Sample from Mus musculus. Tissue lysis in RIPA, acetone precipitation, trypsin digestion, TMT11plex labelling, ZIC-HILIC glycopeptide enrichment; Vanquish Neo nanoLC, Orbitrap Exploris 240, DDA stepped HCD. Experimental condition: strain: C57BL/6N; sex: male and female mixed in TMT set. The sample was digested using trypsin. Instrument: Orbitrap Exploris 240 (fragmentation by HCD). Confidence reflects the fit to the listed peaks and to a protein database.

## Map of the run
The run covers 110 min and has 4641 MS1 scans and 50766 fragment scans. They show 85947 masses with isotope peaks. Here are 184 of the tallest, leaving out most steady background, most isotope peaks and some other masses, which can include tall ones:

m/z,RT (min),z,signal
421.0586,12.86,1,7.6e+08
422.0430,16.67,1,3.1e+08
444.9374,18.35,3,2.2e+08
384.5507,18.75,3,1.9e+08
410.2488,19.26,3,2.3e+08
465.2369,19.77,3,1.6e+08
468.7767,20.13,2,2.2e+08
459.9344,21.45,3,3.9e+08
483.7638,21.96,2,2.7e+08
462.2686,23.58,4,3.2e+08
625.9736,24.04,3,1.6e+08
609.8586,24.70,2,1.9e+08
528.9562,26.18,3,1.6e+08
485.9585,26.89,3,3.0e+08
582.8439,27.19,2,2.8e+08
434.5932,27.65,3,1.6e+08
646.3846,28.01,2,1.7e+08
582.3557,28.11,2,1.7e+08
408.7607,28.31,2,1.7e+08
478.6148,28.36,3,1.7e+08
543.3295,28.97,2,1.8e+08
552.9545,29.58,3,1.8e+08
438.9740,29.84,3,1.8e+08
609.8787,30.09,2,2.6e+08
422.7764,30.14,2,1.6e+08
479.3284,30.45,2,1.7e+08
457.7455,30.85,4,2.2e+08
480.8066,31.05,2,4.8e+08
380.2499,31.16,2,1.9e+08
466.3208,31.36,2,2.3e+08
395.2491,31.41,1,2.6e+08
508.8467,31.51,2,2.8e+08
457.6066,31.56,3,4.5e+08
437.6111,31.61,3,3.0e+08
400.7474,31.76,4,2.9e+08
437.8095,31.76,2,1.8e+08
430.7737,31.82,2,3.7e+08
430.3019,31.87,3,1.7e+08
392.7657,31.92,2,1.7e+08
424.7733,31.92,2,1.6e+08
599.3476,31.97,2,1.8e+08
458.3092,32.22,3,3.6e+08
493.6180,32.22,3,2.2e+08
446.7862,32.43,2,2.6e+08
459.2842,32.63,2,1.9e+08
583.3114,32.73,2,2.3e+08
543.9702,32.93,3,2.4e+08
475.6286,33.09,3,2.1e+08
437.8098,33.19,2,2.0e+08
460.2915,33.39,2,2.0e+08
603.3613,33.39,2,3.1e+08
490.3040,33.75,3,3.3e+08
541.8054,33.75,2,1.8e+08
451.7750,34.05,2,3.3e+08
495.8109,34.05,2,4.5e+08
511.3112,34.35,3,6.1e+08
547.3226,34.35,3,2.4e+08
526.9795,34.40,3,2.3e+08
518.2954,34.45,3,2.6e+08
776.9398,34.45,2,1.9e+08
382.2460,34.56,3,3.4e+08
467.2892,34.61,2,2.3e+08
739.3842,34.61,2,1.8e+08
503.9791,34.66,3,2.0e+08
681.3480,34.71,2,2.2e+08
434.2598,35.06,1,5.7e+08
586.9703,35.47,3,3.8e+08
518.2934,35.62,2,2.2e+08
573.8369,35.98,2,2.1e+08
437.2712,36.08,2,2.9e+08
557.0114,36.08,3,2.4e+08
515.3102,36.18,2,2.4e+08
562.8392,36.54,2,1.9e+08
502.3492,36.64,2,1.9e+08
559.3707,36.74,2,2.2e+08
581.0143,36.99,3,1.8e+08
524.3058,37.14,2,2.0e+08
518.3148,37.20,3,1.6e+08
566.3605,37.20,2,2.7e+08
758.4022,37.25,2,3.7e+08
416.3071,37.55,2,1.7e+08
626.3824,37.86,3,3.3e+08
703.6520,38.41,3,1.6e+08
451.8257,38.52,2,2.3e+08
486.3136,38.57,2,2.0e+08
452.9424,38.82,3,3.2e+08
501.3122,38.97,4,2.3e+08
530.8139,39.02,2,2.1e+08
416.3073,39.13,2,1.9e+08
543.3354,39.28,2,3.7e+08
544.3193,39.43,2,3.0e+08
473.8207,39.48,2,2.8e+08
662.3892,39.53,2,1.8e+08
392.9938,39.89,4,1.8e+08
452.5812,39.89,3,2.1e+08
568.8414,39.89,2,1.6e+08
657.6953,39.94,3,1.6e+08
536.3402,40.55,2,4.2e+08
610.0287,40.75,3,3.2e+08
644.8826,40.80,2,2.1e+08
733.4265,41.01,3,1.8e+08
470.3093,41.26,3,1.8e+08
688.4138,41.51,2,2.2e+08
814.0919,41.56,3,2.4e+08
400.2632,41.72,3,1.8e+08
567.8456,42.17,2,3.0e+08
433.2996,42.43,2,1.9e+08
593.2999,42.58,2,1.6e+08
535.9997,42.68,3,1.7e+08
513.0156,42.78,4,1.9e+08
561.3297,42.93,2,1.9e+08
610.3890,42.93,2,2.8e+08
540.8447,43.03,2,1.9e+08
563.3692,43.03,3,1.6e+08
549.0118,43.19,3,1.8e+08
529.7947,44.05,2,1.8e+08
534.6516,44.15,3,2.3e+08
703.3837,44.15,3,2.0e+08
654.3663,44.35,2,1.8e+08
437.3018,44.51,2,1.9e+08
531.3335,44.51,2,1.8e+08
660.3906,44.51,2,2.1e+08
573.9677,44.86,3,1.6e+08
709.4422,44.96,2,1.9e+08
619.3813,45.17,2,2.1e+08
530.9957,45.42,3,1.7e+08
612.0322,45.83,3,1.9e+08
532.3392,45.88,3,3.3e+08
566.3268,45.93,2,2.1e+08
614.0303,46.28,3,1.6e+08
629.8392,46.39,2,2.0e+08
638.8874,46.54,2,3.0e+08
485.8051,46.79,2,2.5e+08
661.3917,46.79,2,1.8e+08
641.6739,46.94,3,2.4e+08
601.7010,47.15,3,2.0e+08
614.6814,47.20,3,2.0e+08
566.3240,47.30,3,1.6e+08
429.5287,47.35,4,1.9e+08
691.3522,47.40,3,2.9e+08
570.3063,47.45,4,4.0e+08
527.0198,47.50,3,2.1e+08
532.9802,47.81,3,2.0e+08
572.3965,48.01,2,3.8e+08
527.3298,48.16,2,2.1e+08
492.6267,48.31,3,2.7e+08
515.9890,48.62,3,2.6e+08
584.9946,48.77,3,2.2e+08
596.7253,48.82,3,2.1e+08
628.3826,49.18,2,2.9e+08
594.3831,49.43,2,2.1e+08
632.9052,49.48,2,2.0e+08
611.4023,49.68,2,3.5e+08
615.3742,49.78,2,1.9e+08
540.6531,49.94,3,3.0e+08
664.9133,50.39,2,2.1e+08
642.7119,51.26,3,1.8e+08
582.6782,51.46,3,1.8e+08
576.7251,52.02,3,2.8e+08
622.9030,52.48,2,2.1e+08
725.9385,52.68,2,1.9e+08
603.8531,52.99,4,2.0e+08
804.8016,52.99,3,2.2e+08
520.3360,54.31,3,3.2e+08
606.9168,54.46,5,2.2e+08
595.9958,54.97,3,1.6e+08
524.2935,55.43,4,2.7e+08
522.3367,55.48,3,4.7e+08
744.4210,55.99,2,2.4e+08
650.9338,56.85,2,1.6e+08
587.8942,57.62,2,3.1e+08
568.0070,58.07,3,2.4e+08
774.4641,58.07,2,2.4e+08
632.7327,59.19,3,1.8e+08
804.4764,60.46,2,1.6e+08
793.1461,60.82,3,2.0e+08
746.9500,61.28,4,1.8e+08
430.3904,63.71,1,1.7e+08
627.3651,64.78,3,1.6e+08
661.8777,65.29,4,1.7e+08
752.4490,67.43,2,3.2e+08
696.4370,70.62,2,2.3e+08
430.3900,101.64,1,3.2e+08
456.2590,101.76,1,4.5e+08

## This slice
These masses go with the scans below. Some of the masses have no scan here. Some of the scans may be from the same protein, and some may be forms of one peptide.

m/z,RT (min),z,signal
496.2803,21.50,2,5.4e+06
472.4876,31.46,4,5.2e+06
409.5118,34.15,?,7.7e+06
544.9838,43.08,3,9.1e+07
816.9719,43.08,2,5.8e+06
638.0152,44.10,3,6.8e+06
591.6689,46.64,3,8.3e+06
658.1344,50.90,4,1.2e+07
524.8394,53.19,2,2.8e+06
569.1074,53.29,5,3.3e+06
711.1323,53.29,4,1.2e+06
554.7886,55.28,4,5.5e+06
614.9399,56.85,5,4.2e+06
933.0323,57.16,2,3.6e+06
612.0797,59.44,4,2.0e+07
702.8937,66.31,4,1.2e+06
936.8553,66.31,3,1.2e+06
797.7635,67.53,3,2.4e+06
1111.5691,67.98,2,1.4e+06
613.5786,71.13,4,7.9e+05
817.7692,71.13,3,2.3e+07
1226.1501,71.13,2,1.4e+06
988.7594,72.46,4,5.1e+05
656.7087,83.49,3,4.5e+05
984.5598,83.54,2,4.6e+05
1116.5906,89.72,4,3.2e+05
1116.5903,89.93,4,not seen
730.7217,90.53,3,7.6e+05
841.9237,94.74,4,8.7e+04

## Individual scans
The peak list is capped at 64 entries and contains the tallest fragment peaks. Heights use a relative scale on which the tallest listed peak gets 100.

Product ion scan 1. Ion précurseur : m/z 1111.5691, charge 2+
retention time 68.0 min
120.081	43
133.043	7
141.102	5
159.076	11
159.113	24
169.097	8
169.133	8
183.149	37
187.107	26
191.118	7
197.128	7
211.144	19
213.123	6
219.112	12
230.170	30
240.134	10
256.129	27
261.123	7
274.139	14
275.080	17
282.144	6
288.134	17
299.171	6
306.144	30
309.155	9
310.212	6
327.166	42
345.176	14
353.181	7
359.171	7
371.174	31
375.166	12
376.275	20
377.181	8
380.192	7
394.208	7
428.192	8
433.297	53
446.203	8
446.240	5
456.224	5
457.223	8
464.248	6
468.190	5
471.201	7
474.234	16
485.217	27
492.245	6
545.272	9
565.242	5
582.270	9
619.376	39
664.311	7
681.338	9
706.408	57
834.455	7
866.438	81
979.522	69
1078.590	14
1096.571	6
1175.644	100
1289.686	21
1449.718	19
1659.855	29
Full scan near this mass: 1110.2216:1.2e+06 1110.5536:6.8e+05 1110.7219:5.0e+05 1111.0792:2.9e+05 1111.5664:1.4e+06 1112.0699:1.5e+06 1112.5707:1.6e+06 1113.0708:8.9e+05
Annotation:
* 376.275 = y1
* 433.297 = y2
* 619.376 = y3
* 706.408 = y4
* 866.438 = y5
* 979.522 = y6
* 1078.590 = y7
* 1175.644 = y8
* 1289.686 = y9
* 1449.718 = y10
* 1659.855 = y12
* 187.107 = b2
* 274.139 = b3
* 345.176 = b4
* 492.245 = b5
* 169.097 = b2-H2O
* 256.129 = b3-H2O
* 327.166 = b4-H2O
* 474.234 = b5-H2O
* 545.272 = b6-H2O
* 159.113 = a2
* 464.248 = a5
* 159.076 = internal-SA
* 169.133 = internal-PV-CO
* 183.149 = internal-PI-CO
* 191.118 = internal-AF-CO
* 197.128 = internal-PV
* 211.144 = internal-PI
* 219.112 = internal-AF
* 275.080 = internal-C(cam)N
* 288.134 = internal-SAF-H2O
* 306.144 = internal-SAF
* 310.212 = internal-PVL
* 371.174 = internal-PIC(cam)
* 377.181 = internal-SAFA
* 471.201 = internal-C(cam)NPV
* 485.217 = internal-PIC(cam)N
* 582.270 = internal-PIC(cam)NP
* 681.338 = internal-PIC(cam)NPV
* 120.081 = imm. F
* 133.043 = imm. C(cam)
* 230.170 = whole tag
Assignment: SVSAFAPIC(cam)NPVLC(cam)SWGK(tmt)
Probability correct: 99%
From: S-formylglutathione hydrolase (Esd, Q9R0P3)

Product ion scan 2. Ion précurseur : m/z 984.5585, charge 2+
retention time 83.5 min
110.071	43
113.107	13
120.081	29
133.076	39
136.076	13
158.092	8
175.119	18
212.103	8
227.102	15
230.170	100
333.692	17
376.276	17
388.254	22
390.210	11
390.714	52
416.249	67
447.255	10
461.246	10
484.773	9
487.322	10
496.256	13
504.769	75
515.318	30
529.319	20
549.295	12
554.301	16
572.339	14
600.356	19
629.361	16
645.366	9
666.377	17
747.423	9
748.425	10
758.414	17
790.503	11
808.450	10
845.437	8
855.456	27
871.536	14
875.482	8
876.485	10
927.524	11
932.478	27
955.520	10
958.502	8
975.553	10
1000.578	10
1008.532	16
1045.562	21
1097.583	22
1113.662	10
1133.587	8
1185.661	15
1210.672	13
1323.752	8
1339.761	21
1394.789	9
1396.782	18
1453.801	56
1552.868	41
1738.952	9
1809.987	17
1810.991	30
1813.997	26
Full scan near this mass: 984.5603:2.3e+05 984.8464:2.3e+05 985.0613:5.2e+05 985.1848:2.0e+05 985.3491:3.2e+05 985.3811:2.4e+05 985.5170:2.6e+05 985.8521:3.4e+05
Annotation:
* 175.119 = y1
* 390.210 = y4
* 461.246 = y5
* 645.366 = y7
* 871.536 = y9
* 1000.578 = y10
* 1113.662 = y11
* 1339.761 = y13
* 1396.782 = y14
* 1453.801 = y15
* 1552.868 = y16
* 416.249 = b1
* 515.318 = b2
* 572.339 = b3
* 629.361 = b4
* 855.456 = b6
* 1097.583 = b8
* 1210.672 = b9
* 1323.752 = b10
* 1394.789 = b11
* 158.092 = y1-NH3
* 388.254 = a1
* 487.322 = a2
* 975.553 = parent-H2O++
* 212.103 = internal-GGP
* 230.170 = whole tag
Assignment: (tmt)-WVGGPEIELIAIATGGR
Probability correct: 99%
From: T-complex protein 1 subunit epsilon (Cct5, P80316)

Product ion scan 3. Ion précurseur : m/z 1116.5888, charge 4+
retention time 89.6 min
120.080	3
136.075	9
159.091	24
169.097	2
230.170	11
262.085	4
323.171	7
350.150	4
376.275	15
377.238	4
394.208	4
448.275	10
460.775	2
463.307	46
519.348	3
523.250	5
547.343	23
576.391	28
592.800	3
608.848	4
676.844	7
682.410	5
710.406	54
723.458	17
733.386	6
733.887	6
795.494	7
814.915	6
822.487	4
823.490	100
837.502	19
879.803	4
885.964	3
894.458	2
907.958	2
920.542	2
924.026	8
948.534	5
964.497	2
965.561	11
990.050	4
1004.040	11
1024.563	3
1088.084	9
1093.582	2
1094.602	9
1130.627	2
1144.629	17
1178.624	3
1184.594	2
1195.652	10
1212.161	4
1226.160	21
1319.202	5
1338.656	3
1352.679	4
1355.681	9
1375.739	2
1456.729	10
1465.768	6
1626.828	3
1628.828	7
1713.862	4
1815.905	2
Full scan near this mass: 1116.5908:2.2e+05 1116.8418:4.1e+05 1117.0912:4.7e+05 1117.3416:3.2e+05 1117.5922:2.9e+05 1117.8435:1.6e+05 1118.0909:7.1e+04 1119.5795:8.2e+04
Annotation:
* 376.275 = y1
* 463.307 = y2
* 576.391 = y3
* 723.458 = y4
* 837.502 = y5
* 965.561 = y6
* 1094.602 = y7
* 1195.652 = y8
* 1355.681 = y9
* 1456.729 = y10
* 1626.828 = y12
* 1713.862 = y13
* 377.238 = b1
* 448.275 = b2
* 547.343 = b3
* 710.406 = b4
* 823.490 = b5
* 920.542 = b6
* 924.026 = b13++
* 1004.040 = b14++
* 1088.084 = b16++
* 1144.629 = b17++
* 1226.160 = b18++
* 1319.202 = b19++
* 1375.739 = b20++
* 948.534 = y6-NH3
* 1178.624 = y8-NH3
* 1338.656 = y9-NH3
* 519.348 = a3
* 682.410 = a4
* 795.494 = a5
* 169.097 = internal-PA
* 262.085 = internal-TC(cam)
* 323.171 = internal-PPQ
* 350.150 = internal-YW
* 394.208 = internal-PPQA
* 523.250 = internal-PPQAE
* 120.080 = imm. F
* 136.075 = imm. Y
* 159.091 = imm. W
* 230.170 = whole tag
Assignment: (tmt)-FAVYLPPQAESGK(tmt)C(cam)PALYWLSGLTC(cam)TEQNFISK(tmt)
Probability correct: 99%
From: S-formylglutathione hydrolase (Esd, Q9R0P3)

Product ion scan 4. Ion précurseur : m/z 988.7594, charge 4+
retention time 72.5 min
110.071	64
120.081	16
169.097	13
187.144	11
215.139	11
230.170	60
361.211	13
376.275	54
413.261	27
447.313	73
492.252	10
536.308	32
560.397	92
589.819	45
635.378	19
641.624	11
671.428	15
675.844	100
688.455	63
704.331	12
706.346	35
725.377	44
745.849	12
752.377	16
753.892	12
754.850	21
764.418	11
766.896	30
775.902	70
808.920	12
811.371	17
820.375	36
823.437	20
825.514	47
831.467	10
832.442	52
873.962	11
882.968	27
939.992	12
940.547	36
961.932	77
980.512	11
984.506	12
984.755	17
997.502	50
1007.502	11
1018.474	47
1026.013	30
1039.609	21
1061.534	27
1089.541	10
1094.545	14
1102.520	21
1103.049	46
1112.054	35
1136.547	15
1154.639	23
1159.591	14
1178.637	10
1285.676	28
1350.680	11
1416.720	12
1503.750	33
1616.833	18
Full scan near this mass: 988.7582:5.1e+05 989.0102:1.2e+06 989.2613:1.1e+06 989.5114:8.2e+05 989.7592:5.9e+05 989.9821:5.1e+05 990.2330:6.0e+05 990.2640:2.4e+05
Annotation:
* 376.275 = y1
* 447.313 = y2
* 560.397 = y3
* 688.455 = y4
* 825.514 = y5
* 413.261 = y5++
* 940.547 = y6
* 1039.609 = y7
* 1154.639 = y8
* 1285.676 = y9
* 1416.720 = y10
* 1503.750 = y11
* 752.377 = y11++
* 1616.833 = y12
* 808.920 = y12++
* 1094.545 = y18++
* 361.211 = b1
* 492.252 = b2
* 706.346 = b4
* 1178.637 = b6
* 589.819 = b6++
* 1350.680 = b8
* 675.844 = b8++
* 725.377 = b9++
* 775.902 = b10++
* 832.442 = b11++
* 882.968 = b12++
* 939.992 = b13++
* 997.502 = b14++
* 1026.013 = b15++
* 1061.534 = b16++
* 1112.054 = b17++
* 671.428 = y4-NH3
* 766.896 = b10-H2O++
* 823.437 = b11-H2O++
* 873.962 = b12-H2O++
* 1103.049 = b17-H2O++
* 1159.591 = b18-H2O++
* 984.506 = parent-NH3++++
* 187.144 = internal-TI-CO
* 215.139 = internal-TI
* 110.071 = imm. H
* 230.170 = whole tag
* 984.755 = parent-NH3++++ M+1
Assignment: (tmt)-MMVDK(tmt)DGDVTITNDGATILSMMDVDHQIAK(tmt)
Probability correct: 99%
From: T-complex protein 1 subunit epsilon (Cct5, P80316)
Further peaks fit a co-eluting peptide: (tmt)-AHC(cam)LSEVEHDTMPADLPAIAADFVEDQEVC(cam)K(tmt) [z=4] - y2 536.308, y3 635.378, y4 764.418, y6 1007.502, y7 1136.547

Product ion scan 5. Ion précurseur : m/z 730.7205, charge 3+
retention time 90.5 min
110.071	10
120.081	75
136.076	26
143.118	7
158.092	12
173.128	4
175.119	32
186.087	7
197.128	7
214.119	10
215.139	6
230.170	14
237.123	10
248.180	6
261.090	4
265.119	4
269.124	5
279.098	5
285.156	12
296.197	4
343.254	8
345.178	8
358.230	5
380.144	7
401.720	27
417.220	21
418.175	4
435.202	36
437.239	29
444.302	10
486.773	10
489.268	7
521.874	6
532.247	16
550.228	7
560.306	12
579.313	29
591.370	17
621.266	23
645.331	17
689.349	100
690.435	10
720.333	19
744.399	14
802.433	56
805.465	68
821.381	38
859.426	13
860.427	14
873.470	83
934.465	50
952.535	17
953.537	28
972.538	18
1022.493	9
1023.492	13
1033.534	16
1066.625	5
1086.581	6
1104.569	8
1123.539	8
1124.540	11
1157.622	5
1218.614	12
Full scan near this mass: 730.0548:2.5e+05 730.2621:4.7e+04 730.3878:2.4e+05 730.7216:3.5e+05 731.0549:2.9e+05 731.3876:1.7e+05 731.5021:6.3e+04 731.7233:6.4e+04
Annotation:
* 175.119 = y1
* 435.202 = y3
* 550.228 = y4
* 621.266 = y5
* 720.333 = y6
* 821.381 = y7
* 934.465 = y8
* 1033.534 = y9
* 1104.569 = y10
* 1218.614 = y11
* 358.230 = b1
* 489.268 = b2
* 560.306 = b3
* 689.349 = b4
* 802.433 = b5
* 873.470 = b6
* 972.538 = b7
* 1086.581 = b8
* 1157.622 = b9
* 158.092 = y1-NH3
* 418.175 = y3-NH3
* 186.087 = internal-NA
* 197.128 = internal-LT-H2O
* 214.119 = internal-VN
* 215.139 = internal-LT
* 261.090 = internal-ME
* 285.156 = internal-AVN
* 230.170 = whole tag
Assignment: (tmt)-QMAEIAVNAVLTVADMER
Probability correct: 99%
From: T-complex protein 1 subunit epsilon (Cct5, P80316)

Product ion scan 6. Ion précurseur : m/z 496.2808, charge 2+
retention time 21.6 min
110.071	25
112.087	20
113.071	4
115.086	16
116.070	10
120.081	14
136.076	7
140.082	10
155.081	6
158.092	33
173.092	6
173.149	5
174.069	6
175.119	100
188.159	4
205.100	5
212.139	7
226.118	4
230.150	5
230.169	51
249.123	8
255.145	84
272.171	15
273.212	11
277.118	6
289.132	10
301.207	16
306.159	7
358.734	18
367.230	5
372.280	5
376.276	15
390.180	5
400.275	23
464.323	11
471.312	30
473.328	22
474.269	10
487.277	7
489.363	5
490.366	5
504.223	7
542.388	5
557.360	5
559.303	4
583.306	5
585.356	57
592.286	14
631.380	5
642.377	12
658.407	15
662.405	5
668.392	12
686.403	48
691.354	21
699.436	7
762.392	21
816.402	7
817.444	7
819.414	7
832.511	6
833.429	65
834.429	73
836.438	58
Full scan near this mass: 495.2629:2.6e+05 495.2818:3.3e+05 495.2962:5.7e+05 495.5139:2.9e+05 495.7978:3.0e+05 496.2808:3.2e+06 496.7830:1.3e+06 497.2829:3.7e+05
Annotation:
* 175.119 = y1
* 306.159 = y2
* 592.286 = y5
* 691.354 = y6
* 301.207 = b1
* 400.275 = b2
* 471.312 = b3
* 585.356 = b4
* 686.403 = b5
* 817.444 = b6
* 158.092 = y1-NH3
* 289.132 = y2-NH3
* 390.180 = y3-NH3
* 504.223 = y4-NH3
* 668.392 = b5-H2O
* 273.212 = a1
* 372.280 = a2
* 557.360 = a4
* 658.407 = a5
* 487.277 = parent-H2O++
* 112.087 = imm. R-NH3
* 230.169 = whole tag
Assignment: (tmt)-AVANTMR
Probability correct: 99%
From: T-complex protein 1 subunit epsilon (Cct5, P80316)

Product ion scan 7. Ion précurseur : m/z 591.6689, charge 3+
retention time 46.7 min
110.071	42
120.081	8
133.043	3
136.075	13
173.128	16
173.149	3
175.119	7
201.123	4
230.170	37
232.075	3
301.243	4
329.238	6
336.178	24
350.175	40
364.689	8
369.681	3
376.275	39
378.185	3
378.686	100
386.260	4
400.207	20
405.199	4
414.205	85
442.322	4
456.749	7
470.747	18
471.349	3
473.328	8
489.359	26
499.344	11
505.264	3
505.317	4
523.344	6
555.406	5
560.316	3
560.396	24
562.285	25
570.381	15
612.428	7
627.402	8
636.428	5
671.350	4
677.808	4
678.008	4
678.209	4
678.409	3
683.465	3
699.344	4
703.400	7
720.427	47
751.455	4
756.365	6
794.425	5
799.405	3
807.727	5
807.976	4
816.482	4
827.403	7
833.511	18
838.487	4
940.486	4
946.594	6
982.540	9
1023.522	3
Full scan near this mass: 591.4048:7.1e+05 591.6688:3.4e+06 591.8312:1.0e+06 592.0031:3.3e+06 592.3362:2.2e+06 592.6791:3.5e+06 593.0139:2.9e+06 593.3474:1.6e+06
Annotation:
* 376.275 = y1
* 489.359 = y2
* 560.396 = y3
* 720.427 = y4
* 833.511 = y5
* 946.594 = y6
* 505.264 = b3
* 562.285 = b4
* 699.344 = b5
* 350.175 = b5++
* 756.365 = b6
* 378.686 = b6++
* 827.403 = b7
* 414.205 = b7++
* 940.486 = b8
* 470.747 = b8++
* 471.349 = y2-H2O
* 703.400 = y4-NH3
* 816.482 = y5-NH3
* 369.681 = b6-H2O++
* 405.199 = b7-H2O++
* 671.350 = a5
* 799.405 = a7
* 232.075 = internal-C(cam)A
* 110.071 = imm. H
* 133.043 = imm. C(cam)
* 230.170 = whole tag
Assignment: (tmt)-SMGGHGALIC(cam)ALK(tmt)
Probability correct: 99%
From: S-formylglutathione hydrolase (Esd, Q9R0P3)

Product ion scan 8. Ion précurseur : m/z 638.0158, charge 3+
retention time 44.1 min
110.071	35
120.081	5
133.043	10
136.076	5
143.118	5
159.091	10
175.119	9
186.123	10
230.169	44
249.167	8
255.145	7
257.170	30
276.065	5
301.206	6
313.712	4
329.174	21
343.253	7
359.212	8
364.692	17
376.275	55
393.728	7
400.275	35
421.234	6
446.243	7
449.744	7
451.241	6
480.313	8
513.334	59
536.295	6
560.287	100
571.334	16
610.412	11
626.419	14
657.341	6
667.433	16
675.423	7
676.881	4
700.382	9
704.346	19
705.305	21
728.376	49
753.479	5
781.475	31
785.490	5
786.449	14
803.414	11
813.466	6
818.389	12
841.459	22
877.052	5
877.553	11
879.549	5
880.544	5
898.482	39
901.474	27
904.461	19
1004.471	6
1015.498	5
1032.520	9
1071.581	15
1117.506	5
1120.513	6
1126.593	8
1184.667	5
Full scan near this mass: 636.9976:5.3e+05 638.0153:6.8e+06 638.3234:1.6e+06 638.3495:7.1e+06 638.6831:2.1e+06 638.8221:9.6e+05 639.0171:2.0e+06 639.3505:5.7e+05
Annotation:
* 376.275 = y1
* 513.334 = y2
* 257.170 = y2++
* 626.419 = y3
* 313.712 = y3++
* 786.449 = y4
* 393.728 = y4++
* 901.474 = y5
* 451.241 = y5++
* 1071.581 = y7
* 536.295 = y7++
* 1184.667 = y8
* 676.881 = y10++
* 359.212 = b1
* 446.243 = b2
* 560.287 = b3
* 657.341 = b4
* 728.376 = b5
* 841.459 = b6
* 898.482 = b7
* 1126.593 = b9
* 700.382 = a5
* 813.466 = a6
* 276.065 = internal-DC(cam)
* 110.071 = imm. H
* 133.043 = imm. C(cam)
* 230.169 = whole tag
Assignment: (tmt)-ESNPALGIDC(cam)LHK(tmt)
Probability correct: 99%
From: T-complex protein 1 subunit epsilon (Cct5, P80316)

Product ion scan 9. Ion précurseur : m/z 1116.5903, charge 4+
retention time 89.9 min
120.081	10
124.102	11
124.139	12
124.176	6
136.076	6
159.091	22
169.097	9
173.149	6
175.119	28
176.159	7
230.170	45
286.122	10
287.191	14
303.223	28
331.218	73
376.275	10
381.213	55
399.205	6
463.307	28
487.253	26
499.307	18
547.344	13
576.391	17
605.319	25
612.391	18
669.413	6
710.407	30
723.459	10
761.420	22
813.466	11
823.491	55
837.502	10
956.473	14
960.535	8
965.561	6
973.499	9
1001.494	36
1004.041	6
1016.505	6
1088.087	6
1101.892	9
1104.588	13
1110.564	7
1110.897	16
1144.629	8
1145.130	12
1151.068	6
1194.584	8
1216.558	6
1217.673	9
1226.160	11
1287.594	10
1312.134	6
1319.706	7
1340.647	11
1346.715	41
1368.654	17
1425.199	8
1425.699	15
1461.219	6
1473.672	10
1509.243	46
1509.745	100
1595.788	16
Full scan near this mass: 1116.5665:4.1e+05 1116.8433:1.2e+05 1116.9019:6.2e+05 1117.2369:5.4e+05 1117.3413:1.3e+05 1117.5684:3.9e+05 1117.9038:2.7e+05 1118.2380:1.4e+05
Same precursor as scan 3 and at about the same time. Recurring here: scan 3's b17++, b18++, y1, y2, y3, y4, y5 and y6.
Annotation:
* 376.275 = y1
* 463.307 = y2
* 576.391 = y3
* 723.459 = y4
* 837.502 = y5
* 965.561 = y6
* 547.344 = b3
* 710.407 = b4
* 823.491 = b5
* 1004.041 = b14++
* 1088.087 = b16++
* 1144.629 = b17++
* 1226.160 = b18++
* 120.081 = imm. F
* 136.076 = imm. Y
* 159.091 = imm. W
* 230.170 = whole tag
* 1145.130 = b17++ M+1
Assignment: (tmt)-FAVYLPPQAESGK(tmt)C(cam)PALYWLSGLTC(cam)TEQNFISK(tmt)
Probability correct: 90%
From: S-formylglutathione hydrolase (Esd, Q9R0P3)

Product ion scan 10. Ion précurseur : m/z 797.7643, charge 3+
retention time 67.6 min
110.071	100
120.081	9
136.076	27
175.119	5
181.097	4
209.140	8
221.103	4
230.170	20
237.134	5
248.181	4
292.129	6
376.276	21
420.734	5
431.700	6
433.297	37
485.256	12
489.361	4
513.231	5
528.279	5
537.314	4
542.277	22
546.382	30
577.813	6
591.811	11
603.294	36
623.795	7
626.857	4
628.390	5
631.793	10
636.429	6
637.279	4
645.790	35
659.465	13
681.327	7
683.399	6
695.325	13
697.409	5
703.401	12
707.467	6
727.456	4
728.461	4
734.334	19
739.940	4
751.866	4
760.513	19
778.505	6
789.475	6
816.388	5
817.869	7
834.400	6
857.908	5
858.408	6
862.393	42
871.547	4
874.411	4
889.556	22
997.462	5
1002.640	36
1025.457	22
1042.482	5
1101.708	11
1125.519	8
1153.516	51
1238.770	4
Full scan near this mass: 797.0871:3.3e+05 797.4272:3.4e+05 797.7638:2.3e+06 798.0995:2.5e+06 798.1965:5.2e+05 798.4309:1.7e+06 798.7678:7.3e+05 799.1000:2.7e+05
Annotation:
* 376.276 = y1
* 433.297 = y2
* 546.382 = y3
* 659.465 = y4
* 760.513 = y5
* 889.556 = y6
* 1002.640 = y7
* 1101.708 = y8
* 1238.770 = y9
* 603.294 = b4
* 734.334 = b5
* 862.393 = b6
* 1025.457 = b7
* 1153.516 = b8
* 645.790 = b9++
* 695.325 = b10++
* 751.866 = b11++
* 816.388 = b12++
* 871.547 = y6-H2O
* 637.279 = b9-NH3++
* 857.908 = b13-H2O++
* 834.400 = a6
* 997.462 = a7
* 1125.519 = a8
* 209.140 = internal-HV-CO
* 237.134 = internal-HV
* 292.129 = internal-QY
* 110.071 = imm. H
* 136.076 = imm. Y
* 230.170 = whole tag
* 858.408 = b13-H2O++ M+1
Assignment: (tmt)-GSNDMQYQHVIETLIGK(tmt)
Probability correct: 99%
From: T-complex protein 1 subunit epsilon (Cct5, P80316)

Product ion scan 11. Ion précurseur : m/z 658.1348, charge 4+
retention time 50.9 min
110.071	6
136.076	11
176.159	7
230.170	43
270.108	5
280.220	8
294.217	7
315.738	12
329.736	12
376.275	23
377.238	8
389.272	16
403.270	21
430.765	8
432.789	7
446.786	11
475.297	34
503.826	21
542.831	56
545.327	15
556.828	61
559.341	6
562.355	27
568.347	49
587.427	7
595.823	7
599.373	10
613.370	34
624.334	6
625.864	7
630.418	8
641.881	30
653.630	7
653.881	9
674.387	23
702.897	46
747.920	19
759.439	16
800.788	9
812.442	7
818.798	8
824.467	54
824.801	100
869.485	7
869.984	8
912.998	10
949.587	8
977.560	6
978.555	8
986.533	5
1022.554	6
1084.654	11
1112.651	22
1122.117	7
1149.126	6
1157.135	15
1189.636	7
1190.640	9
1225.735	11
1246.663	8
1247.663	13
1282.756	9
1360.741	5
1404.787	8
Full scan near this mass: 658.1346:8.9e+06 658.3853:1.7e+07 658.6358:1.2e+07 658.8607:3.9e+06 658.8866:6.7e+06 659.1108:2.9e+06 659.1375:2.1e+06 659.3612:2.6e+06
Annotation:
* 376.275 = y1
* 562.355 = y2
* 503.826 = y4++
* 568.347 = y5++
* 625.864 = y6++
* 674.387 = y7++
* 1404.787 = y8
* 702.897 = y8++
* 759.439 = y9++
* 869.485 = y11++
* 912.998 = y12++
* 986.533 = y13++
* 587.427 = b1
* 294.217 = b1++
* 329.736 = b2++
* 403.270 = b3++
* 446.786 = b4++
* 949.587 = b5
* 475.297 = b5++
* 1112.651 = b6
* 556.828 = b6++
* 1225.735 = b7
* 613.370 = b7++
* 1282.756 = b8
* 641.881 = b8++
* 747.920 = b10++
* 812.442 = b11++
* 545.327 = y2-NH3
* 559.341 = y5-H2O++
* 1084.654 = a6
* 653.630 = parent-H2O++++
* 653.881 = parent-NH3++++
* 270.108 = internal-GPD
* 136.076 = imm. Y
* 230.170 = whole tag
* 869.984 = y11++ M+1
Assignment: (tmt)-K(tmt)AFSGYLGPDESK(tmt)WK(tmt)
Probability correct: 99%
From: S-formylglutathione hydrolase (Esd, Q9R0P3)

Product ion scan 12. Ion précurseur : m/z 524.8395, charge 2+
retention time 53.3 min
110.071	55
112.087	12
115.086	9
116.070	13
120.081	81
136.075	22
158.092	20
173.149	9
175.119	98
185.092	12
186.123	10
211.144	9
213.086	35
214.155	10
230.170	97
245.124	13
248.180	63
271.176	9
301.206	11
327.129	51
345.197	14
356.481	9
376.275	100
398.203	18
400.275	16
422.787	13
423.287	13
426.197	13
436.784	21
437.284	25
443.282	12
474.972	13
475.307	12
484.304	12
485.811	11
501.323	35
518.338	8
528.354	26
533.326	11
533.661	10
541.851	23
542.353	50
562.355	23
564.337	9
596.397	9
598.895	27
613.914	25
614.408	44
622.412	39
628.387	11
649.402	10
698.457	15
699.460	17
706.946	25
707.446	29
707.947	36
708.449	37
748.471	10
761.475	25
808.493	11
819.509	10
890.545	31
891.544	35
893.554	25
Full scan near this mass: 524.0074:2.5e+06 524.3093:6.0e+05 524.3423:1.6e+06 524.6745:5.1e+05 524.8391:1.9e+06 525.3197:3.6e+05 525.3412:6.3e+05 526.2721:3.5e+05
Annotation:
* 175.119 = y1
* 649.402 = y5
* 748.471 = y6
* 301.206 = b1
* 400.275 = b2
* 501.323 = b3
* 614.408 = b4
* 761.475 = b5
* 158.092 = y1-NH3
* 271.176 = y2-NH3
* 596.397 = b4-H2O
* 112.087 = imm. R-NH3
* 120.081 = imm. F
* 230.170 = whole tag
Assignment: (tmt)-AVTIFIR
Probability correct: 99%
From: T-complex protein 1 subunit epsilon (Cct5, P80316)

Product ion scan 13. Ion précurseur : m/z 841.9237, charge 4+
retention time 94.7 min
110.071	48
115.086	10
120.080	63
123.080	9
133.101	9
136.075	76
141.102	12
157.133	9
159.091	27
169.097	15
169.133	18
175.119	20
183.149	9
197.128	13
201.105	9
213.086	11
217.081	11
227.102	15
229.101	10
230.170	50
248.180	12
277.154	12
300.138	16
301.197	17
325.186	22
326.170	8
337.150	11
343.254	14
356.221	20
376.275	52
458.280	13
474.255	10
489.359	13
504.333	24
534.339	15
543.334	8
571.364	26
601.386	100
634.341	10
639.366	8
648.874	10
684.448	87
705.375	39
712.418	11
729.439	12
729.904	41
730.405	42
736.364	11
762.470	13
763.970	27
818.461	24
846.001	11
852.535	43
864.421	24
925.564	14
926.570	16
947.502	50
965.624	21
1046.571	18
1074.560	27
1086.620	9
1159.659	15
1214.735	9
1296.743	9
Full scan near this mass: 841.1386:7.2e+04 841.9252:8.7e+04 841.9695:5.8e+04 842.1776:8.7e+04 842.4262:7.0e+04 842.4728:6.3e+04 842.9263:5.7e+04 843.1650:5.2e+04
Annotation:
* 175.119 = y1
* 736.364 = y6
* 864.421 = y7
* 1074.560 = y9
* 634.341 = b4
* 705.375 = b5
* 818.461 = b6
* 947.502 = b7
* 1046.571 = b8
* 1159.659 = b9
* 300.138 = internal-PMA
* 325.186 = internal-NPI
* 120.080 = imm. F
* 230.170 = whole tag
Assignment: (tmt)-AFADALEVIPMALSENSGMNPIQTMTEVR
Probability correct: 90%
From: T-complex protein 1 subunit epsilon (Cct5, P80316)

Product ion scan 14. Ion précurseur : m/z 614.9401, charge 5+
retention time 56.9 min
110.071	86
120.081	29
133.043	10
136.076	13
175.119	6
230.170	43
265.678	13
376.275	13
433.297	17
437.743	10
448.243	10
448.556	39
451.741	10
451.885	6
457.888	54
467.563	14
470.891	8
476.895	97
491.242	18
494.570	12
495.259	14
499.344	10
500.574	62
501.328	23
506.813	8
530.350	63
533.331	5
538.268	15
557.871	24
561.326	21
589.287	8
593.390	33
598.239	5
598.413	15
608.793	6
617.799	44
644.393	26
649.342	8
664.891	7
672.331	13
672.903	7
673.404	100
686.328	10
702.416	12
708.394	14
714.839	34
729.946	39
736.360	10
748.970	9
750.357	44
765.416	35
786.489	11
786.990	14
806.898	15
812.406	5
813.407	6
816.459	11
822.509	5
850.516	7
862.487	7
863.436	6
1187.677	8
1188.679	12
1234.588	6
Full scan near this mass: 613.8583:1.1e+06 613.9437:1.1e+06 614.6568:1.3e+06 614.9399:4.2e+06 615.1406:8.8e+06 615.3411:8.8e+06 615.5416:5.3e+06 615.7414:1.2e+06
Annotation:
* 376.275 = y1
* 433.297 = y2
* 530.350 = y3
* 265.678 = y3++
* 644.393 = y4
* 501.328 = y5++
* 557.871 = y6++
* 593.390 = y7++
* 673.404 = y8++
* 729.946 = y9++
* 786.489 = y10++
* 850.516 = y12++
* 448.243 = b2
* 561.326 = b3
* 708.394 = b4
* 765.416 = b5
* 451.741 = b6++
* 495.259 = b7++
* 589.287 = b9++
* 1234.588 = b10
* 617.799 = b10++
* 686.328 = b11++
* 457.888 = b11+++
* 714.839 = b12++
* 476.895 = b12+++
* 750.357 = b13++
* 500.574 = b13+++
* 806.898 = b14++
* 538.268 = b14+++
* 863.436 = b15++
* 664.891 = y8-NH3++
* 608.793 = b10-H2O++
* 533.331 = a3
* 702.416 = internal-C(cam)ALK(tmt)
* 110.071 = imm. H
* 120.081 = imm. F
* 133.043 = imm. C(cam)
* 230.170 = whole tag
* 786.990 = y10++ M+1
Assignment: (tmt)-MSIFGHSMGGHGALIC(cam)ALK(tmt)NPGK(tmt)
Probability correct: 99%
From: S-formylglutathione hydrolase (Esd, Q9R0P3)

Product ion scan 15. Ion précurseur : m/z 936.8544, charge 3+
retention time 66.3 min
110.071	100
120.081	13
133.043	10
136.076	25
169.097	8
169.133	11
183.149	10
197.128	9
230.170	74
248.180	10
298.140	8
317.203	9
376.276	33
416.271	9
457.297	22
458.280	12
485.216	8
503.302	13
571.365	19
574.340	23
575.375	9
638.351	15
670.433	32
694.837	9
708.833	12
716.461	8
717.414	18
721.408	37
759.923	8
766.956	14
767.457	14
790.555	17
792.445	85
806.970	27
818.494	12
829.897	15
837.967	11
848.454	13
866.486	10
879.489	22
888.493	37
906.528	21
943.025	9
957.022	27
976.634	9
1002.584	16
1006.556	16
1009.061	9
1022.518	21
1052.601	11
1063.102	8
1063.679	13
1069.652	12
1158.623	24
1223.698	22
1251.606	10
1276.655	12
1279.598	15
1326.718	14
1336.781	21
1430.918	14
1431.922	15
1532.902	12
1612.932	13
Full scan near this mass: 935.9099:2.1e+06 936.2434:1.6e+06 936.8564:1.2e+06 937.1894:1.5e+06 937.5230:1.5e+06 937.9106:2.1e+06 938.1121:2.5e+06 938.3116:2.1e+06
Annotation:
* 376.276 = y1
* 790.555 = y3
* 976.634 = y4
* 1223.698 = y6
* 1336.781 = y7
* 1532.902 = y9
* 766.956 = y9++
* 1009.061 = y13++
* 317.203 = b1
* 416.271 = b2
* 503.302 = b3
* 574.340 = b4
* 721.408 = b5
* 792.445 = b6
* 1002.584 = b8
* 1276.655 = b10
* 485.216 = internal-PIC(cam)N
* 120.081 = imm. F
* 133.043 = imm. C(cam)
* 230.170 = whole tag
* 767.457 = y9++ M+1
Assignment: (tmt)-SVSAFAPIC(cam)NPVLC(cam)SWGK(tmt)K(tmt)
Probability correct: 99%
From: S-formylglutathione hydrolase (Esd, Q9R0P3)
Further peaks fit a co-eluting peptide: (tmt)-INPYMSSPC(cam)HIEMILTEK(tmt)EQIVPK(tmt)PEEEVAQK(tmt) [z=5] - b2 457.297, y3 575.375, b4 717.414, b5 848.454, b7 1022.518, y8 1158.623, b9 1279.598, y10 1612.932

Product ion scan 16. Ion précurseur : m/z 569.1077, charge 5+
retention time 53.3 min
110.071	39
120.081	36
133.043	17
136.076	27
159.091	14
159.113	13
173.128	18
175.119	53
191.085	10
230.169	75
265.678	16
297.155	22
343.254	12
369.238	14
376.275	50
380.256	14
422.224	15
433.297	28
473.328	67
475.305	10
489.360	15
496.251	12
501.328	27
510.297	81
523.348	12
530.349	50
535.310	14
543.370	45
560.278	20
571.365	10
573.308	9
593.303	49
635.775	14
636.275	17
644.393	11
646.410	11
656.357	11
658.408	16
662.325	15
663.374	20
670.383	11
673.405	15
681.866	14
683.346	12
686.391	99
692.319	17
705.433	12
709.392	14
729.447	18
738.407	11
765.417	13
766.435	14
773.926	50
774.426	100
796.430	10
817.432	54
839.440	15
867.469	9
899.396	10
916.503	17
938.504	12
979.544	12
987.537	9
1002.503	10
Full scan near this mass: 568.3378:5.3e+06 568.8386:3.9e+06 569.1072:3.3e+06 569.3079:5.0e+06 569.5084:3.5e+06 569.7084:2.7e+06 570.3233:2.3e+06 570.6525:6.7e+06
Against scan 14, the neutral mass is about 229.16 Da lighter. Shared peaks include scan 14's y1, y2, y3, y3++, y4, y5++ and y8++. Moved by the same mass, divided by the ion's charge: that scan's b13++ to 635.775, b14++ to 692.319.
Annotation:
* 376.275 = y1
* 433.297 = y2
* 530.349 = y3
* 265.678 = y3++
* 644.393 = y4
* 501.328 = y5++
* 673.405 = y8++
* 635.775 = b13++
* 692.319 = b14++
* 191.085 = a2
* 110.071 = imm. H
* 120.081 = imm. F
* 133.043 = imm. C(cam)
* 230.169 = whole tag
* 636.275 = b13++ M+1
Assignment: MSIFGHSMGGHGALIC(cam)ALK(tmt)NPGK(tmt)
Probability correct: 90%
From: S-formylglutathione hydrolase (Esd, Q9R0P3)

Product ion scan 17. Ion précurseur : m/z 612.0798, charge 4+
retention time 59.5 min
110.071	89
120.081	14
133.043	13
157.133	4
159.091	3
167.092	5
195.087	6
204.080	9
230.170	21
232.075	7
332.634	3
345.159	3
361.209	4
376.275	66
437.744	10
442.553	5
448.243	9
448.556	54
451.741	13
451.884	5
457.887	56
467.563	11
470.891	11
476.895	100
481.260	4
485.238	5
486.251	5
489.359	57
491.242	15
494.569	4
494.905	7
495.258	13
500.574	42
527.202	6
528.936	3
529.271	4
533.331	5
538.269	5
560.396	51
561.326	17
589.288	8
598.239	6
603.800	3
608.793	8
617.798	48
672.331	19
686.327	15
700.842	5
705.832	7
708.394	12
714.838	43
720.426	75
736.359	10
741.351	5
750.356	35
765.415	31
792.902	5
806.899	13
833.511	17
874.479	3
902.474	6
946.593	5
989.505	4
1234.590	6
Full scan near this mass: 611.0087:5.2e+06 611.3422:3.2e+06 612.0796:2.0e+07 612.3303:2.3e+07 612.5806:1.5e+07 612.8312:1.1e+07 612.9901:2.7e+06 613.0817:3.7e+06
Compared with scan 14, this peptide measures about 625.37 Da lighter. Recurring here: that scan's b11+++, b12++, b12+++, b13++, b13+++, b14++, b14+++ and y1.
Annotation:
* 376.275 = y1
* 489.359 = y2
* 560.396 = y3
* 720.426 = y4
* 833.511 = y5
* 946.593 = y6
* 361.209 = b1
* 448.243 = b2
* 561.326 = b3
* 708.394 = b4
* 765.415 = b5
* 902.474 = b6
* 451.741 = b6++
* 989.505 = b7
* 495.258 = b7++
* 589.288 = b9++
* 1234.590 = b10
* 617.798 = b10++
* 686.327 = b11++
* 457.887 = b11+++
* 714.838 = b12++
* 476.895 = b12+++
* 750.356 = b13++
* 500.574 = b13+++
* 806.899 = b14++
* 538.269 = b14+++
* 486.251 = b7-H2O++
* 608.793 = b10-H2O++
* 705.832 = b12-H2O++
* 741.351 = b13-H2O++
* 533.331 = a3
* 874.479 = a6
* 167.092 = internal-GH-CO
* 195.087 = internal-GH
* 204.080 = internal-C(cam)A-CO
* 232.075 = internal-C(cam)A
* 345.159 = internal-IC(cam)A
* 110.071 = imm. H
* 120.081 = imm. F
* 133.043 = imm. C(cam)
* 230.170 = whole tag
Assignment: (tmt)-MSIFGHSMGGHGALIC(cam)ALK(tmt)
Probability correct: 99%
From: S-formylglutathione hydrolase (Esd, Q9R0P3)

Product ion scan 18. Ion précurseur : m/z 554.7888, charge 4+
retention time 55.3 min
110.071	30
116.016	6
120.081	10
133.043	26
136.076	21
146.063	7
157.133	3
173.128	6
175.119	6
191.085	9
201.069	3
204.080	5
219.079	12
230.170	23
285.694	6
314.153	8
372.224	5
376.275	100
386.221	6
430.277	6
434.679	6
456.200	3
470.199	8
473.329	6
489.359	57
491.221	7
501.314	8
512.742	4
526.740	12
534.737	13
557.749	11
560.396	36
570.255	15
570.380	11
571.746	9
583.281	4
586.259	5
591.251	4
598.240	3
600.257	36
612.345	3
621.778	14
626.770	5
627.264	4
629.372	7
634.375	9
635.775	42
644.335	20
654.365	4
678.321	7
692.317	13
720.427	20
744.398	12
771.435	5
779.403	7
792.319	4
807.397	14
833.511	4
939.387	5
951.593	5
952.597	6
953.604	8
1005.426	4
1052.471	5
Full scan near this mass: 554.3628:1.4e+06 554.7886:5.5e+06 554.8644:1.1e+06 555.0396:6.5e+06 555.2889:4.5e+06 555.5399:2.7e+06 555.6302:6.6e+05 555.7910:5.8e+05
Compared with scan 17, this peptide measures about 229.16 Da lighter. Recurring here: that scan's y1, y2, y3, y4 and y5. Shifted by that mass, divided by the ion's charge: that scan's b2 to 219.079, b10 to 1005.426, b11++ to 571.746, b12++ to 600.257, b13++ to 635.775.
Annotation:
* 376.275 = y1
* 489.359 = y2
* 560.396 = y3
* 720.427 = y4
* 833.511 = y5
* 219.079 = b2
* 1005.426 = b10
* 571.746 = b11++
* 600.257 = b12++
* 635.775 = b13++
* 692.317 = b14++
* 201.069 = b2-H2O
* 314.153 = b3-H2O
* 591.251 = b12-H2O++
* 626.770 = b13-H2O++
* 191.085 = a2
* 110.071 = imm. H
* 120.081 = imm. F
* 133.043 = imm. C(cam)
* 230.170 = whole tag
Assignment: MSIFGHSMGGHGALIC(cam)ALK(tmt)
Probability correct: 99%
From: S-formylglutathione hydrolase (Esd, Q9R0P3)

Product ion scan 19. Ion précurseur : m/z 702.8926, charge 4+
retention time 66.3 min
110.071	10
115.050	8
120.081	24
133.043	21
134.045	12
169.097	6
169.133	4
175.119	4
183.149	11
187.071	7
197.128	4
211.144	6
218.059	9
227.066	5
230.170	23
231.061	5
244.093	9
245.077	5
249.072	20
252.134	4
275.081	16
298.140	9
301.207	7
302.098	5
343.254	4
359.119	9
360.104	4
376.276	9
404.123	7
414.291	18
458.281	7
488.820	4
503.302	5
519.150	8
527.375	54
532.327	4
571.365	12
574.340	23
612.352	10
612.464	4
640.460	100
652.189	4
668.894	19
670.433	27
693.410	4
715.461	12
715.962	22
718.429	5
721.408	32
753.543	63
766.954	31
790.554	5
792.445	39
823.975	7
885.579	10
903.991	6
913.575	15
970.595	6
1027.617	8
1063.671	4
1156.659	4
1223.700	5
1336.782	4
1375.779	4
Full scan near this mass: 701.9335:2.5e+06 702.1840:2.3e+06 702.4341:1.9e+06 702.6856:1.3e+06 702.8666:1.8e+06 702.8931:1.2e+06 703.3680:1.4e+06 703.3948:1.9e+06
The same neutral mass as scan 15, at another charge and at about the same time. Shared peaks include that scan's b4, b5, b6, y1, y3, y6, y7 and y9++.
Annotation:
* 376.276 = y1
* 790.554 = y3
* 488.820 = y4++
* 1063.671 = y5
* 1223.700 = y6
* 612.352 = y6++
* 1336.782 = y7
* 668.894 = y7++
* 718.429 = y8++
* 766.954 = y9++
* 823.975 = y10++
* 903.991 = y11++
* 503.302 = b3
* 574.340 = b4
* 721.408 = b5
* 792.445 = b6
* 693.410 = a5
* 120.081 = imm. F
* 133.043 = imm. C(cam)
* 230.170 = whole tag
Assignment: (tmt)-SVSAFAPIC(cam)NPVLC(cam)SWGK(tmt)K(tmt)
Probability correct: 99%
From: S-formylglutathione hydrolase (Esd, Q9R0P3)
Further peaks fit a co-eluting peptide: (tmt)-ALLLLC(cam)GGEDD [z=2] - y1 134.045, y2 249.072, b2 414.291, b3 527.375, b4 640.460, y6 652.189, b5 753.543, b6 913.575, b7 970.595, b8 1027.617, b9 1156.659

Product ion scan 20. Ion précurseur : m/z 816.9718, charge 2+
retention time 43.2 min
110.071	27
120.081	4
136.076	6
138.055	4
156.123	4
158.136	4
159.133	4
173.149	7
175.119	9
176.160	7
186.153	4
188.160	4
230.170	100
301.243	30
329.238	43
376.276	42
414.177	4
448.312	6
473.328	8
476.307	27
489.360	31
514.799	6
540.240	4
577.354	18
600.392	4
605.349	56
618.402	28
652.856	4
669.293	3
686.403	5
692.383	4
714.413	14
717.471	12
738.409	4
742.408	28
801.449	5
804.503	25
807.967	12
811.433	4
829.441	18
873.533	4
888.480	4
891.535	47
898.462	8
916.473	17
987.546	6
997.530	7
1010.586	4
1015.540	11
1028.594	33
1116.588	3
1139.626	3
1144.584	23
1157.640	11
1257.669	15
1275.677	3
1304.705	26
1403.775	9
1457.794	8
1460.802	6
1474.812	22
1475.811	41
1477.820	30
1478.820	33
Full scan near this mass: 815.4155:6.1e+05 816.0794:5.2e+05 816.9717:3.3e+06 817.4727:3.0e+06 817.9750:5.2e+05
Annotation:
* 376.276 = y1
* 489.360 = y2
* 618.402 = y3
* 717.471 = y4
* 804.503 = y5
* 891.535 = y6
* 1028.594 = y7
* 514.799 = y7++
* 1157.640 = y8
* 1304.705 = y9
* 652.856 = y9++
* 329.238 = b1
* 476.307 = b2
* 605.349 = b3
* 742.408 = b4
* 829.441 = b5
* 916.473 = b6
* 1015.540 = b7
* 1144.584 = b8
* 1257.669 = b9
* 600.392 = y3-H2O
* 1010.586 = y7-H2O
* 1139.626 = y8-H2O
* 811.433 = b5-H2O
* 898.462 = b6-H2O
* 997.530 = b7-H2O
* 301.243 = a1
* 448.312 = a2
* 577.354 = a3
* 714.413 = a4
* 801.449 = a5
* 888.480 = a6
* 987.546 = a7
* 1116.588 = a8
* 807.967 = parent-H2O++
* 414.177 = internal-FEH
* 110.071 = imm. H
* 120.081 = imm. F
* 230.170 = whole tag
Assignment: (tmt)-VFEHSSVELK(tmt)
Probability correct: 99%
From: S-formylglutathione hydrolase (Esd, Q9R0P3)

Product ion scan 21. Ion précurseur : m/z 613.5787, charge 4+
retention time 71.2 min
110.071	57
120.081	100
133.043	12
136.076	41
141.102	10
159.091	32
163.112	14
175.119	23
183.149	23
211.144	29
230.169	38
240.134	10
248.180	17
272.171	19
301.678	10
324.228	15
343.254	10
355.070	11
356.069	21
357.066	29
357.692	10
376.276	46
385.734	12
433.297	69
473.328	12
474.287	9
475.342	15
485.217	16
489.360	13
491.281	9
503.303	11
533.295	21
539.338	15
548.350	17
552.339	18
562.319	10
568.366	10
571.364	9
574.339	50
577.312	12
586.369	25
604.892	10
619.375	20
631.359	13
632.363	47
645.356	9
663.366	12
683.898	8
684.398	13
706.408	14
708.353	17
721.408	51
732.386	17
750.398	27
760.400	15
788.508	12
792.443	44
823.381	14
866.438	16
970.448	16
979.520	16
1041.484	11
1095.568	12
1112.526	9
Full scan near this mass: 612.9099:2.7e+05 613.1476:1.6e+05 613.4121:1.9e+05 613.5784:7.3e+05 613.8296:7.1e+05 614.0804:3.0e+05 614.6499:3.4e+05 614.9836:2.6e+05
Against scan 1, this peptide measures about 229.16 Da heavier. Recurring here: scan 1's y1, y2, y3, y4, y5 and y6. Moved by the same mass: scan 1's b3 to 503.303, b4 to 574.339, b5 to 721.408.
Annotation:
* 376.276 = y1
* 433.297 = y2
* 619.375 = y3
* 706.408 = y4
* 866.438 = y5
* 979.520 = y6
* 503.303 = b3
* 574.339 = b4
* 721.408 = b5
* 792.443 = b6
* 301.678 = y3-NH3++
* 485.217 = internal-PIC(cam)N
* 120.081 = imm. F
* 133.043 = imm. C(cam)
* 159.091 = imm. W
* 230.169 = whole tag
Assignment: (tmt)-SVSAFAPIC(cam)NPVLC(cam)SWGK(tmt)
Probability correct: 99%
From: S-formylglutathione hydrolase (Esd, Q9R0P3)

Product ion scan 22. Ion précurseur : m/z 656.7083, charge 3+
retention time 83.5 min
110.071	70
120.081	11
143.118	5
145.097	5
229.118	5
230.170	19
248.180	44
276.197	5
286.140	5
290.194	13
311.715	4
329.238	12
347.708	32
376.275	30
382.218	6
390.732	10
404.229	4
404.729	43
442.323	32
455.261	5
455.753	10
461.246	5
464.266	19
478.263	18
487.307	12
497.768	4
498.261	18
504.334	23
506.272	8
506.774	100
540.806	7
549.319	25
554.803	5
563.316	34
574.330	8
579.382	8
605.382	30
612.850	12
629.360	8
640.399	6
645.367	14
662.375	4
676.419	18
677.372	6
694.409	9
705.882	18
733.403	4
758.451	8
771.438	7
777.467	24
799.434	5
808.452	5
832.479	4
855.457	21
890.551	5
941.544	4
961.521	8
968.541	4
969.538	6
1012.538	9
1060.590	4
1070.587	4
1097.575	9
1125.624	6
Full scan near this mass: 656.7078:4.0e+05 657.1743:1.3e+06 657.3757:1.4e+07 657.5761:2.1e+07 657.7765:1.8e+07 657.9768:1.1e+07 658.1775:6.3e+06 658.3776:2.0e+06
Same neutral mass as scan 2, in a different charge state and at about the same time. Shared peaks include scan 2's b4, b6, b8, y5 and y7.
Annotation:
* 461.246 = y5
* 574.330 = y6
* 645.367 = y7
* 758.451 = y8
* 629.360 = b4
* 855.457 = b6
* 968.541 = b7
* 1097.575 = b8
* 612.850 = y12-H2O++
* 230.170 = whole tag
Assignment: (tmt)-WVGGPEIELIAIATGGR
Probability correct: 90%
From: T-complex protein 1 subunit epsilon (Cct5, P80316)

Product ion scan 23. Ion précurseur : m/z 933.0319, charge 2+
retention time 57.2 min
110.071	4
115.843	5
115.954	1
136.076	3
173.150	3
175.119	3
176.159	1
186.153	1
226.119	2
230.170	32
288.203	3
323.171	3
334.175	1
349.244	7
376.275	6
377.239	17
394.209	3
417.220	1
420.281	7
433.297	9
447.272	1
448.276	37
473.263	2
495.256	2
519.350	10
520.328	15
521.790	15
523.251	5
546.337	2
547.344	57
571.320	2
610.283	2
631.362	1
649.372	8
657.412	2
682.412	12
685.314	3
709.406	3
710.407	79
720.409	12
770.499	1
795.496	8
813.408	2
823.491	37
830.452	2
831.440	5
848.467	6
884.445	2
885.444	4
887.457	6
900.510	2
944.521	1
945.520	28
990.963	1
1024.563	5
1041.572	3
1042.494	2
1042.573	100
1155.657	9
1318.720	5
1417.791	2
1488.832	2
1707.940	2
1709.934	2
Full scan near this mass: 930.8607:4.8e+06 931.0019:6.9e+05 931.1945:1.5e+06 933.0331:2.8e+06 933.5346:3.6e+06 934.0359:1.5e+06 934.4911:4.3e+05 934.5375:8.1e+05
Compared with scan 3, the neutral mass is about 2598.28 Da lighter. Shared peaks include that scan's b1, b2, b3, b4, b5 and y1.
Annotation:
* 376.275 = y1
* 433.297 = y2
* 520.328 = y3
* 649.372 = y4
* 720.409 = y5
* 848.467 = y6
* 945.520 = y7
* 473.263 = y7++
* 1042.573 = y8
* 521.790 = y8++
* 1155.657 = y9
* 1318.720 = y10
* 1417.791 = y11
* 1488.832 = y12
* 377.239 = b1
* 448.276 = b2
* 547.344 = b3
* 710.407 = b4
* 823.491 = b5
* 631.362 = y4-H2O
* 830.452 = y6-H2O
* 831.440 = y6-NH3
* 1024.563 = y8-H2O
* 349.244 = a1
* 420.281 = a2
* 519.350 = a3
* 682.412 = a4
* 795.496 = a5
* 226.119 = internal-PQ
* 323.171 = internal-PPQ
* 334.175 = internal-AVY
* 394.209 = internal-PPQA
* 523.251 = internal-PPQAE
* 610.283 = internal-PPQAES
* 136.076 = imm. Y
* 230.170 = whole tag
Assignment: (tmt)-FAVYLPPQAESGK(tmt)
Probability correct: 99%
From: S-formylglutathione hydrolase (Esd, Q9R0P3)

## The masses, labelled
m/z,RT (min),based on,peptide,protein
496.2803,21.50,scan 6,(tmt)-AVANTMR,Cct5
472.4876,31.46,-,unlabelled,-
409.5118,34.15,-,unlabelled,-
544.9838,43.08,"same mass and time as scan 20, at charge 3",(tmt)-VFEHSSVELK(tmt),Esd
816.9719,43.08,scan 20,(tmt)-VFEHSSVELK(tmt),Esd
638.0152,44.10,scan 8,(tmt)-ESNPALGIDC(cam)LHK(tmt),Cct5
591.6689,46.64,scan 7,(tmt)-SMGGHGALIC(cam)ALK(tmt),Esd
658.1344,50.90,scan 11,(tmt)-K(tmt)AFSGYLGPDESK(tmt)WK(tmt),Esd
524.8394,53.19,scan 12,(tmt)-AVTIFIR,Cct5
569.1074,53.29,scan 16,MSIFGHSMGGHGALIC(cam)ALK(tmt)NPGK(tmt),Esd
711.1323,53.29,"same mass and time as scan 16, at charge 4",MSIFGHSMGGHGALIC(cam)ALK(tmt)NPGK(tmt),Esd
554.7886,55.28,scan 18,MSIFGHSMGGHGALIC(cam)ALK(tmt),Esd
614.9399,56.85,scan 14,(tmt)-MSIFGHSMGGHGALIC(cam)ALK(tmt)NPGK(tmt),Esd
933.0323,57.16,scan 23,(tmt)-FAVYLPPQAESGK(tmt),Esd
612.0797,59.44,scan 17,(tmt)-MSIFGHSMGGHGALIC(cam)ALK(tmt),Esd
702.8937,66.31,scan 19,(tmt)-SVSAFAPIC(cam)NPVLC(cam)SWGK(tmt)K(tmt),Esd
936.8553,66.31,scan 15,(tmt)-SVSAFAPIC(cam)NPVLC(cam)SWGK(tmt)K(tmt),Esd
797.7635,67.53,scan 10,(tmt)-GSNDMQYQHVIETLIGK(tmt),Cct5
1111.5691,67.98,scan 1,SVSAFAPIC(cam)NPVLC(cam)SWGK(tmt),Esd
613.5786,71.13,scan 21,(tmt)-SVSAFAPIC(cam)NPVLC(cam)SWGK(tmt),Esd
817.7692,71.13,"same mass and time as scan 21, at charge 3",(tmt)-SVSAFAPIC(cam)NPVLC(cam)SWGK(tmt),Esd
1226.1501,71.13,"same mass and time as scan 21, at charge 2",(tmt)-SVSAFAPIC(cam)NPVLC(cam)SWGK(tmt),Esd
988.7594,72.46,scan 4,(tmt)-MMVDK(tmt)DGDVTITNDGATILSMMDVDHQIAK(tmt),Cct5
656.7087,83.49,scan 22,(tmt)-WVGGPEIELIAIATGGR,Cct5
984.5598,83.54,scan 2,(tmt)-WVGGPEIELIAIATGGR,Cct5
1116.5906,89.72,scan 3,(tmt)-FAVYLPPQAESGK(tmt)C(cam)PALYWLSGLTC(cam)TEQNFISK(tmt),Esd
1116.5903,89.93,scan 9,(tmt)-FAVYLPPQAESGK(tmt)C(cam)PALYWLSGLTC(cam)TEQNFISK(tmt),Esd
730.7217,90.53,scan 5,(tmt)-QMAEIAVNAVLTVADMER,Cct5
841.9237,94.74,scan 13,(tmt)-AFADALEVIPMALSENSGMNPIQTMTEVR,Cct5

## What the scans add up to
- Scans 1, 3, 7, 9, 11, 14, 15, 16, 17, 18, 19, 20, 21 and 23: 9 peptides of S-formylglutathione hydrolase (Esd, Q9R0P3). These scans cover residues 18-27, 32-64, 143-165 and 168-200 of its 282 residues.
- Scans 2, 4, 5, 6, 8, 10, 12, 13 and 22: 8 peptides of T-complex protein 1 subunit epsilon (Cct5, P80316). These scans cover residues 43-49, 60-89, 184-201, 324-340, 382-388, 450-478 and 484-513 of its 541 residues.